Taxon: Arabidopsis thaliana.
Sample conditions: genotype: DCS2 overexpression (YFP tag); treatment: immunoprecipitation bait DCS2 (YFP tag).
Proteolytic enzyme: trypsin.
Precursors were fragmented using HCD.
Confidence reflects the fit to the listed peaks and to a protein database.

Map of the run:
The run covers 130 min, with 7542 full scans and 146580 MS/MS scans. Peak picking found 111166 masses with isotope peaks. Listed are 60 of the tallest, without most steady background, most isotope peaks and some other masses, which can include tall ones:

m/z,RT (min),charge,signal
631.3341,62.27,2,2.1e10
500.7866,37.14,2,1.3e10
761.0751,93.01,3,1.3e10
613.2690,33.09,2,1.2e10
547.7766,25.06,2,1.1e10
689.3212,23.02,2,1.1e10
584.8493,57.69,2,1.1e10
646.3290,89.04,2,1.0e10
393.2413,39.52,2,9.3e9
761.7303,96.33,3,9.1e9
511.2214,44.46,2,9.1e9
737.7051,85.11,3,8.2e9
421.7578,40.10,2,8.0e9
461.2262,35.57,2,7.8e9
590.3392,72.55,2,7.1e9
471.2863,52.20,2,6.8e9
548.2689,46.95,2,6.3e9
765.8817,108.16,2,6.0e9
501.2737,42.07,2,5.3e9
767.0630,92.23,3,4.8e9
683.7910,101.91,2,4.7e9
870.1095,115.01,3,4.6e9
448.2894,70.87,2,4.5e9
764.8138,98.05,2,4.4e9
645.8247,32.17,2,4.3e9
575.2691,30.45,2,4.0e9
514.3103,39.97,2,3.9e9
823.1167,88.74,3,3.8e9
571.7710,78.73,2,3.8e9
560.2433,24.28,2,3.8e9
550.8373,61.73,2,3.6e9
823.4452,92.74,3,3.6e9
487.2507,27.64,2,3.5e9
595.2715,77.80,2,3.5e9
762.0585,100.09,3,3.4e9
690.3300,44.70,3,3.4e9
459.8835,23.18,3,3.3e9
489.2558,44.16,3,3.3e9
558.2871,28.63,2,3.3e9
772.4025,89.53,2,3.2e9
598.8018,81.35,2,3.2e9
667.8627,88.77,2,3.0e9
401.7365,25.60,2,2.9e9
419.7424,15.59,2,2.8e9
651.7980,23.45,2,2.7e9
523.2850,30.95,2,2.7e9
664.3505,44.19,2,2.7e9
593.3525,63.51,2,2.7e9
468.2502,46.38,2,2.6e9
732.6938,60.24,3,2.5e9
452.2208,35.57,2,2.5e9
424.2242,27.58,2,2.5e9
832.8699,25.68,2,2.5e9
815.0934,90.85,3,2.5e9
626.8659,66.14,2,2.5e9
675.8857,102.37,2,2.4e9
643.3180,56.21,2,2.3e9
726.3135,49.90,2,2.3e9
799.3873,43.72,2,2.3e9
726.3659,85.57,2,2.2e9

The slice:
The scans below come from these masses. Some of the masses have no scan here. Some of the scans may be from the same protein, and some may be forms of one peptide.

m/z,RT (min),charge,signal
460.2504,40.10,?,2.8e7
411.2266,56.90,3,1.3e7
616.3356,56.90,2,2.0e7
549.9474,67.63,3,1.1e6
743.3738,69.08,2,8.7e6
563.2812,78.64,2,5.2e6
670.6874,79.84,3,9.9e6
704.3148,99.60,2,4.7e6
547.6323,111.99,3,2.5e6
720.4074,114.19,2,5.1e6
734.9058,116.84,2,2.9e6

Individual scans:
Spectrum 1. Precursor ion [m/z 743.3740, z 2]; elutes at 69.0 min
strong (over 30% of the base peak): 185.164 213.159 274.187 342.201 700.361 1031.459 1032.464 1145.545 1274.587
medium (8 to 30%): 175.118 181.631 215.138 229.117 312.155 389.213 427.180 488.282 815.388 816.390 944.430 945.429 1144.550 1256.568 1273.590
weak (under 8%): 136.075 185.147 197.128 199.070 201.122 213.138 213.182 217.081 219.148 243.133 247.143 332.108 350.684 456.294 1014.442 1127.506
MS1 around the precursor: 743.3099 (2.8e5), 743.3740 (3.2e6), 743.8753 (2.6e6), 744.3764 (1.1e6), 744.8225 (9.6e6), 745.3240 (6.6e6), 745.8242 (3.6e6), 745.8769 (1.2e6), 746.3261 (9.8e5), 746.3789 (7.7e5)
Interpreted peaks: 175.118 is y1 | 274.187 is y2 | 389.213 is y3 | 488.282 is y4 | 700.361 is y6 | 350.684 is y6 2+ | 815.388 is y7 | 944.430 is y8 | 1031.459 is y9 | 1144.550 is y10 | 1273.590 is y11 | 213.159 is b2 | 342.201 is b3 | 1014.442 is y9-NH3 | 1256.568 is y11-NH3 | 185.164 is a2 | 199.070 is int. SE-H2O | 201.122 is int. LS | 215.138 is int. EL-CO | 217.081 is int. SE | 229.117 is int. VE | 243.133 is int. EL | 312.155 is int. PDV | 332.108 is int. SED | 427.180 is int. DPDV
Peptide: LVELSEDPDVDVR
Probability correct: 0.99
Other candidates: -
From: Serine/threonine-protein phosphatase 2A 65 kDa regulatory subunit A beta isoform (PP2AA2, Q38950) (or a close relative)

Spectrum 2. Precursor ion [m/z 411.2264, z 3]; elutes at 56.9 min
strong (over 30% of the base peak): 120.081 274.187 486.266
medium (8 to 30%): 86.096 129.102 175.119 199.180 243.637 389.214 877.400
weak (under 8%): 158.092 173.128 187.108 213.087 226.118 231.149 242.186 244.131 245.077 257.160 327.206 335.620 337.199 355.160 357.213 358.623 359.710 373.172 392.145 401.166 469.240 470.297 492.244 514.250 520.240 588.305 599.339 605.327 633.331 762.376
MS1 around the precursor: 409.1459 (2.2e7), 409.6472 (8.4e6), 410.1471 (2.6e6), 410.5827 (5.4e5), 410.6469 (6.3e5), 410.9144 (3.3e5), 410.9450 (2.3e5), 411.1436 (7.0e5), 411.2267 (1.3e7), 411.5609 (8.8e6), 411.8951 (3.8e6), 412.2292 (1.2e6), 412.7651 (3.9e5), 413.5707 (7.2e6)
Interpreted peaks: 175.119 is y1 | 274.187 is y2 | 389.214 is y3 | 486.266 is y4 | 243.637 is y4 2+ | 633.331 is y5 | 762.376 is y6 | 877.400 is y7 | 470.297 is b4 | 599.339 is b5 | 158.092 is y1-NH3 | 257.160 is y2-NH3 | 469.240 is y4-NH3 | 199.180 is a2 | 213.087 is int. PD | 242.186 is int. LK | 245.077 is int. DE | 355.160 is int. KDE-H2O | 357.213 is int. LKD | 373.172 is int. KDE | 392.145 is int. DEF | 520.240 is int. KDEF | 86.096 is L/I immonium | 120.081 is F immonium
Peptide: LLKDEFPDVR
Probability correct: 0.99
Other candidates: -
From: Serine/threonine-protein phosphatase 2A 65 kDa regulatory subunit A beta isoform (PP2AA2, Q38950) (or a close relative)

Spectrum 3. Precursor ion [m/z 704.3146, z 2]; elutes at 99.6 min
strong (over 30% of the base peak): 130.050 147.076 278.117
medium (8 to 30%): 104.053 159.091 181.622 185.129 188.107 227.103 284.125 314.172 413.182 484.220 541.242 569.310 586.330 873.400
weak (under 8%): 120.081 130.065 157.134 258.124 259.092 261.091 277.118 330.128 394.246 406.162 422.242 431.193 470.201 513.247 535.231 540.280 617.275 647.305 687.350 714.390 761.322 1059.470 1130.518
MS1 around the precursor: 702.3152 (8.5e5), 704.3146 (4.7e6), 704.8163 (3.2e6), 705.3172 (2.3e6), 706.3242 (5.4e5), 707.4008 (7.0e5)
Interpreted peaks: 147.076 is y1 | 278.117 is y2 | 535.231 is y4 | 761.322 is y6 | 185.129 is b2 | 314.172 is b3 | 647.305 is b6 | 873.400 is b8 | 1059.470 is b9 | 1130.518 is b10 | 130.050 is y1-NH3 | 261.091 is y2-NH3 | 157.134 is a2 | 227.103 is int. PE | 258.124 is int. WA | 259.092 is int. EE | 277.118 is int. EF | 284.125 is int. GPE | 330.128 is int. AEE | 406.162 is int. EEF | 413.182 is int. PEW | 431.193 is int. EFGP | 470.201 is int. GPEW | 484.220 is int. PEWA | 104.053 is M immonium | 120.081 is F immonium | 159.091 is W immonium
Peptide: LAEEFGPEWAMQ
Probability correct: 0.99
Other candidates: -
From: Serine/threonine-protein phosphatase 2A 65 kDa regulatory subunit A beta isoform (PP2AA2, Q38950) (or a close relative)

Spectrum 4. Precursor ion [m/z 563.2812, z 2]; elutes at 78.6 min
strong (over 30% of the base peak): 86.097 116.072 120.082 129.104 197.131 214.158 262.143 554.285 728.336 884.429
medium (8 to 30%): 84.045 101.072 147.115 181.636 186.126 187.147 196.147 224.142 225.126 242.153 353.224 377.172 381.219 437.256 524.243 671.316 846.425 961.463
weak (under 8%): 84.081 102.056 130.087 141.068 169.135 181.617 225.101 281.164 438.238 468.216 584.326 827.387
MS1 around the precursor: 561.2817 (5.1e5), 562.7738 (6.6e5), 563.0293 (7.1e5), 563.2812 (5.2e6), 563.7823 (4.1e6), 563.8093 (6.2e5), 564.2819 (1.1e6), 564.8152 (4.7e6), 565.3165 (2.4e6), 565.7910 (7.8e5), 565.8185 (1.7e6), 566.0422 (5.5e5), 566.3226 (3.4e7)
Interpreted peaks: 147.115 is y1 | 262.143 is y2 | 377.172 is y3 | 524.243 is y4 | 671.316 is y5 | 728.336 is y6 | 884.429 is y8 | 242.153 is b2 | 129.104 is y1-H2O | 130.087 is y1-NH3 | 224.142 is b2-H2O | 225.126 is b2-NH3 | 281.164 is b3-H2O | 381.219 is b4-NH3 | 437.256 is b5-H2O | 438.238 is b5-NH3 | 584.326 is b6-H2O | 846.425 is b8-H2O | 961.463 is b9-H2O | 101.072 is a1 | 214.158 is a2 | 554.285 is p-H2O 2+ | 84.045 is Q-NH3 immonium | 84.081 is K-NH3 immonium | 86.097 is L/I immonium | 120.082 is F immonium
Peptide: QLGVGFFDDK
Probability correct: 0.99
Other candidates: -
From: Serine/threonine-protein phosphatase 2A 65 kDa regulatory subunit A beta isoform (PP2AA2, Q38950)

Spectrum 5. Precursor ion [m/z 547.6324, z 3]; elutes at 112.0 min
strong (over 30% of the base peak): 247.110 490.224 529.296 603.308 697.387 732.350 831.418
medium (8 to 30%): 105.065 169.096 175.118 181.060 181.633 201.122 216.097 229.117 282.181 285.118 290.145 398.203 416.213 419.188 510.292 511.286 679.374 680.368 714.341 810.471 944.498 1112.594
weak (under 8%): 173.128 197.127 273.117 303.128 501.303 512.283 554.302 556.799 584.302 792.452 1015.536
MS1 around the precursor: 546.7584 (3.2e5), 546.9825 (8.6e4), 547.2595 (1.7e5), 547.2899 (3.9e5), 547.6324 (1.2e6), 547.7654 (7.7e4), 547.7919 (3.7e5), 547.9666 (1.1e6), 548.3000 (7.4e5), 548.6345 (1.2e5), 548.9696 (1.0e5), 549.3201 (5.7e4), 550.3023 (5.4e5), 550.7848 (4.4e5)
Interpreted peaks: 175.118 is y1 | 290.145 is y2 | 419.188 is y3 | 490.224 is y4 | 603.308 is y5 | 732.350 is y6 | 831.418 is y7 | 944.498 is y8 | 1015.536 is y9 | 1112.594 is y10 | 556.799 is y10 2+ | 216.097 is b2 | 303.128 is b3 | 416.213 is b4 | 529.296 is b5 | 697.387 is b7 | 810.471 is b8 | 273.117 is y2-NH3 | 714.341 is y6-H2O | 285.118 is b3-H2O | 398.203 is b4-H2O | 511.286 is b5-H2O | 679.374 is b7-H2O | 792.452 is b8-H2O | 501.303 is a5 | 169.096 is int. PA | 173.128 is int. SL-CO | 201.122 is int. SL | 229.117 is int. VE | 282.181 is int. LPA | 510.292 is int. PAIVE
Peptide: SQSLLPAIVELAEDR
Probability correct: 0.99
Other candidates: -
From: Serine/threonine-protein phosphatase 2A 65 kDa regulatory subunit A beta isoform (PP2AA2, Q38950) (or a close relative)

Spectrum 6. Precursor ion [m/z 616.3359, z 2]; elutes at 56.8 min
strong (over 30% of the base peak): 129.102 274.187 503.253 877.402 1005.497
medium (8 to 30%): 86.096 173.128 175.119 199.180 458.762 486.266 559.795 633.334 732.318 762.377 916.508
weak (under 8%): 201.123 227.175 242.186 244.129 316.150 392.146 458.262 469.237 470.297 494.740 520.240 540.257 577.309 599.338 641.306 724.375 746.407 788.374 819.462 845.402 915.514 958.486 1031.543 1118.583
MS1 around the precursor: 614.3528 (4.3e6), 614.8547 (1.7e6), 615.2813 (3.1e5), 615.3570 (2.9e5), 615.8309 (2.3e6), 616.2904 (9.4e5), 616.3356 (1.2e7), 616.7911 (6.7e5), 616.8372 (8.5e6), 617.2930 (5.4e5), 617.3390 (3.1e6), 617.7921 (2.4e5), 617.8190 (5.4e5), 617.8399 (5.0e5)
The same neutral mass as scan 2, at another charge and at about the same time. Recurring here: scan 2's b4, b5, y1, y2, y4, y5, y6 and y7.
Interpreted peaks: 175.119 is y1 | 274.187 is y2 | 486.266 is y4 | 633.334 is y5 | 762.377 is y6 | 877.402 is y7 | 1005.497 is y8 | 503.253 is y8 2+ | 1118.583 is y9 | 559.795 is y9 2+ | 227.175 is b2 | 470.297 is b4 | 599.338 is b5 | 746.407 is b6 | 958.486 is b8 | 469.237 is y4-NH3 | 494.740 is y8-NH3 2+ | 199.180 is a2 | 242.186 is int. LK | 244.129 is int. KD | 392.146 is int. DEF | 520.240 is int. KDEF | 86.096 is L/I immonium
Peptide: LLKDEFPDVR
Probability correct: 0.99
Other candidates: -
From: Serine/threonine-protein phosphatase 2A 65 kDa regulatory subunit A beta isoform (PP2AA2, Q38950) (or a close relative)

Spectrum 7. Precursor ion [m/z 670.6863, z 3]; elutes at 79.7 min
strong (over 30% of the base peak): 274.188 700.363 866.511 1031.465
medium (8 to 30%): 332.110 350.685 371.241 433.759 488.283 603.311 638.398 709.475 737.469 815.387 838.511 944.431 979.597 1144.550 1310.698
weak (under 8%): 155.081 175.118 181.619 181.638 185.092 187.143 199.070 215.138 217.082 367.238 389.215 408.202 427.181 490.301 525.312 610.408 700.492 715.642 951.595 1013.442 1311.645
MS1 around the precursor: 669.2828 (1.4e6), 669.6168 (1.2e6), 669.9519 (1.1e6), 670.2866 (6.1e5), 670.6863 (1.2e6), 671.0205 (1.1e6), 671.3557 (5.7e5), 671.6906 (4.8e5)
Relative to scan 1, this peptide measures about 524.30 Da heavier. The peaks in common include scan 1's y3, y4, y6, y6 2+, y7, y8, y9 and y10. Moved by the same mass: that scan's b2 to 737.469 (b7 here), b3 to 866.511 (b8 here).
Interpreted peaks: 175.118 is y1 | 274.188 is y2 | 389.215 is y3 | 488.283 is y4 | 603.311 is y5 | 700.363 is y6 | 350.685 is y6 2+ | 815.387 is y7 | 408.202 is y7 2+ | 944.431 is y8 | 1031.465 is y9 | 1144.550 is y10 | 215.138 is b2 | 371.241 is b3 | 525.312 is b5 | 638.398 is b6 | 737.469 is b7 | 866.511 is b8 | 433.759 is b8 2+ | 979.597 is b9 | 490.301 is b9 2+ | 1310.698 is b12 | 187.143 is a2 | 610.408 is a6 | 709.475 is a7 | 838.511 is a8 | 951.595 is a9 | 155.081 is int. PG | 199.070 is int. SE-H2O | 217.082 is int. SE | 332.110 is int. SED | 427.181 is int. DPDV
Peptide: TIRPGLVELSEDPDVDVR
Probability correct: 0.99
Other candidates: -
From: Serine/threonine-protein phosphatase 2A 65 kDa regulatory subunit A beta isoform (PP2AA2, Q38950)

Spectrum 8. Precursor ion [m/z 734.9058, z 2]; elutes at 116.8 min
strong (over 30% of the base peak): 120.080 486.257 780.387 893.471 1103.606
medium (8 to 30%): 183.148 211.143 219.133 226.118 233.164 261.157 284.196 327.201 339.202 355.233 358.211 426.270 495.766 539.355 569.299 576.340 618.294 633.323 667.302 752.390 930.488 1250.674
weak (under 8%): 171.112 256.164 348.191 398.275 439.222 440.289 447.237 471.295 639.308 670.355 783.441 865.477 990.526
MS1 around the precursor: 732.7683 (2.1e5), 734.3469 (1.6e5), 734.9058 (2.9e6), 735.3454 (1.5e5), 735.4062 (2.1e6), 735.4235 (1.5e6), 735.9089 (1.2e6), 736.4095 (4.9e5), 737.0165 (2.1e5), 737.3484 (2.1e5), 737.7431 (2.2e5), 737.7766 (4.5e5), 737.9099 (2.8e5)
Interpreted peaks: 219.133 is y2 | 576.340 is y5 | 667.302 is b6 | 780.387 is b7 | 893.471 is b8 | 447.237 is b8 2+ | 990.526 is b9 | 495.766 is b9 2+ | 1103.606 is b10 | 1250.674 is b11 | 348.191 is y3-H2O | 639.308 is a6 | 752.390 is a7 | 865.477 is a8 | 183.148 is int. LP-CO | 211.143 is int. LP | 233.164 is int. IF-CO | 261.157 is int. IF | 358.211 is int. PIF | 471.295 is int. LPIF | 120.080 is F immonium
Peptide: DATIEHLLPIFLS
Probability correct: 0.99
Other candidates: -
From: Serine/threonine-protein phosphatase 2A 65 kDa regulatory subunit A beta isoform (PP2AA2, Q38950) (or a close relative)

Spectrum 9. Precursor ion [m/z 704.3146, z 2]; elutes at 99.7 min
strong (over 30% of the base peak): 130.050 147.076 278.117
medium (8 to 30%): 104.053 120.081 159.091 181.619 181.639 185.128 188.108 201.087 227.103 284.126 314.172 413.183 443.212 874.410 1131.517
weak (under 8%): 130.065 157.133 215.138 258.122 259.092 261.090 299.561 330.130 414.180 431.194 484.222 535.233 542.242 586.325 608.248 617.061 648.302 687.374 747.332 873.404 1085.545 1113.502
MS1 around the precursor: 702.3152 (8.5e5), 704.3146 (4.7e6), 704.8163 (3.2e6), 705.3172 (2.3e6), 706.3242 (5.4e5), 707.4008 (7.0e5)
Same precursor as scan 3 and at about the same time. Shared peaks include that scan's b2, b3, b8, y1, y2 and y4.
Interpreted peaks: 147.076 is y1 | 278.117 is y2 | 535.233 is y4 | 185.128 is b2 | 314.172 is b3 | 443.212 is b4 | 873.404 is b8 | 130.050 is y1-NH3 | 261.090 is y2-NH3 | 157.133 is a2 | 201.087 is int. AE | 227.103 is int. PE | 258.122 is int. WA | 259.092 is int. EE | 284.126 is int. GPE | 330.130 is int. AEE | 413.183 is int. PEW | 431.194 is int. EFGP | 484.222 is int. PEWA | 104.053 is M immonium | 120.081 is F immonium | 159.091 is W immonium
Peptide: LAEEFGPEWAMQ
Probability correct: 0.99
Other candidates: -
From: Serine/threonine-protein phosphatase 2A 65 kDa regulatory subunit A beta isoform (PP2AA2, Q38950) (or a close relative)

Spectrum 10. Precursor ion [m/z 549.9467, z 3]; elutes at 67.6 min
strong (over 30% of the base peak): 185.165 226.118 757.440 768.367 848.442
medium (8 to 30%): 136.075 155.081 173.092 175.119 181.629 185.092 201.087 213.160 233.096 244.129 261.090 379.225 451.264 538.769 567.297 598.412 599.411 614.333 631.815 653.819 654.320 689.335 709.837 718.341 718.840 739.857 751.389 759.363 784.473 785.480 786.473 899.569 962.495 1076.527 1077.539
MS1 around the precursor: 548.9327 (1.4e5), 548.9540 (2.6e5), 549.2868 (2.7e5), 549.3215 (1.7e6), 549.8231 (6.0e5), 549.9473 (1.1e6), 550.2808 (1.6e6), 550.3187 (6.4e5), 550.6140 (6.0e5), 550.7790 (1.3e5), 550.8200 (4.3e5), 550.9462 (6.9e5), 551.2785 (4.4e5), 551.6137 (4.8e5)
Interpreted peaks: 175.119 is y1 | 451.264 is y3 | 614.333 is y4 | 751.389 is y5 | 848.442 is y6 | 962.495 is y7 | 1076.527 is y8 | 538.769 is y8 2+ | 653.819 is y10 2+ | 718.341 is y11 2+ | 213.160 is b2 | 709.837 is y11-NH3 2+ | 185.165 is a2 | 136.075 is Y immonium | 654.320 is y10 2+ isotope | 718.840 is y11 2+ isotope | 1077.539 is y8 isotope
Peptide: VLEMVNNPHYLYR
Probability correct: 0.99
Other candidates: -
From: Serine/threonine-protein phosphatase 2A 65 kDa regulatory subunit A beta isoform (PP2AA2, Q38950)

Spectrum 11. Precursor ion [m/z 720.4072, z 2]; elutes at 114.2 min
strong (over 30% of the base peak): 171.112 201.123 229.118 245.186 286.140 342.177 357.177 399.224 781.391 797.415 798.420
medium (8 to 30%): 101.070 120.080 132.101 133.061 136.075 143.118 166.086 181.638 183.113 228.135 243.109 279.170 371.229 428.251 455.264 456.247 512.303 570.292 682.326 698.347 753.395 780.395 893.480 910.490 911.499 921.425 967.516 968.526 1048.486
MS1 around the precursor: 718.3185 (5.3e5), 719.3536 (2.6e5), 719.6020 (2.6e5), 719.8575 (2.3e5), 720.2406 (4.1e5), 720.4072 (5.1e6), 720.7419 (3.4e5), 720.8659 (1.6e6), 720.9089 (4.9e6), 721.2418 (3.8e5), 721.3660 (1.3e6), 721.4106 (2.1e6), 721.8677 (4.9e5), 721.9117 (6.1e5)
Interpreted peaks: 132.101 is y1 | 245.186 is y2 | 229.118 is b2 | 357.177 is b3 | 456.247 is b4 | 570.292 is b5 | 698.347 is b6 | 797.415 is b7 | 910.490 is b8 | 967.516 is b9 | 512.303 is y5-H2O | 780.395 is b7-NH3 | 893.480 is b8-NH3 | 201.123 is a2 | 428.251 is a4 | 143.118 is int. IG-CO | 171.112 is int. IG | 228.135 is int. QV | 243.109 is int. NQ | 286.140 is int. GID | 342.177 is int. QVN | 399.224 is int. IGID | 455.264 is int. NQVI | 101.070 is Q immonium
Peptide: LDQVNQVIGIDLL
Probability correct: 0.99
Other candidates: -
From: Serine/threonine-protein phosphatase 2A 65 kDa regulatory subunit A beta isoform (PP2AA2, Q38950) (or a close relative)

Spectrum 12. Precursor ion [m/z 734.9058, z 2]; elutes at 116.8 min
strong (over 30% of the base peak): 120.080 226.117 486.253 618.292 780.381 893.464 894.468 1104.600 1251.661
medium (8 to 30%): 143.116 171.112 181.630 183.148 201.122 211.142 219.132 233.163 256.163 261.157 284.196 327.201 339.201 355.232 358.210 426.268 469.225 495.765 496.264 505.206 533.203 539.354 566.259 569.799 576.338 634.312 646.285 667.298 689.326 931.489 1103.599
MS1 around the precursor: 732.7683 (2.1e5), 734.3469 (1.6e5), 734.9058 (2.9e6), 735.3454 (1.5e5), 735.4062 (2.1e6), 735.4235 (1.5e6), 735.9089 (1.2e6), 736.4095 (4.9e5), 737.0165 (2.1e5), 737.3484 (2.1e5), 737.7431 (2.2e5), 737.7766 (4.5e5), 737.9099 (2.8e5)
The same precursor as scan 8 and at about the same time. The peaks in common include scan 8's b6, b7, b8, b9 2+, b10, y2 and y5.
Interpreted peaks: 219.132 is y2 | 576.338 is y5 | 667.298 is b6 | 780.381 is b7 | 893.464 is b8 | 495.765 is b9 2+ | 1103.599 is b10 | 201.122 is y2-H2O | 358.210 is int. PIF | 120.080 is F immonium
Peptide: DATIEHLLPIFLS
Probability correct: 0.99
Other candidates: -
From: Serine/threonine-protein phosphatase 2A 65 kDa regulatory subunit A beta isoform (PP2AA2, Q38950) (or a close relative)

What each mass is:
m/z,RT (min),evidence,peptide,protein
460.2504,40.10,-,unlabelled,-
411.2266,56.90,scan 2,LLKDEFPDVR,PP2AA2 (or a close relative)
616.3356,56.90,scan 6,LLKDEFPDVR,PP2AA2 (or a close relative)
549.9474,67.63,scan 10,VLEMVNNPHYLYR,PP2AA2
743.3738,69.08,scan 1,LVELSEDPDVDVR,PP2AA2 (or a close relative)
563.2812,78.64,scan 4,QLGVGFFDDK,PP2AA2
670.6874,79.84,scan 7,TIRPGLVELSEDPDVDVR,PP2AA2
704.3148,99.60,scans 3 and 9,LAEEFGPEWAMQ,PP2AA2 (or a close relative)
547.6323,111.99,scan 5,SQSLLPAIVELAEDR,PP2AA2 (or a close relative)
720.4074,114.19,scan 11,LDQVNQVIGIDLL,PP2AA2 (or a close relative)
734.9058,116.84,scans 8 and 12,DATIEHLLPIFLS,PP2AA2 (or a close relative)

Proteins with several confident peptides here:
- Scans 1, 2, 3, 4, 5, 6, 7, 8, 9, 10, 11 and 12: 9 peptides of Serine/threonine-protein phosphatase 2A 65 kDa regulatory subunit A beta isoform (PP2AA2, Q38950). These scans cover residues 353-375, 382-409, 427-436, 463-474, 480-492 and 553-570 of its 587 residues. 6 of the peptides could also come from a close relative.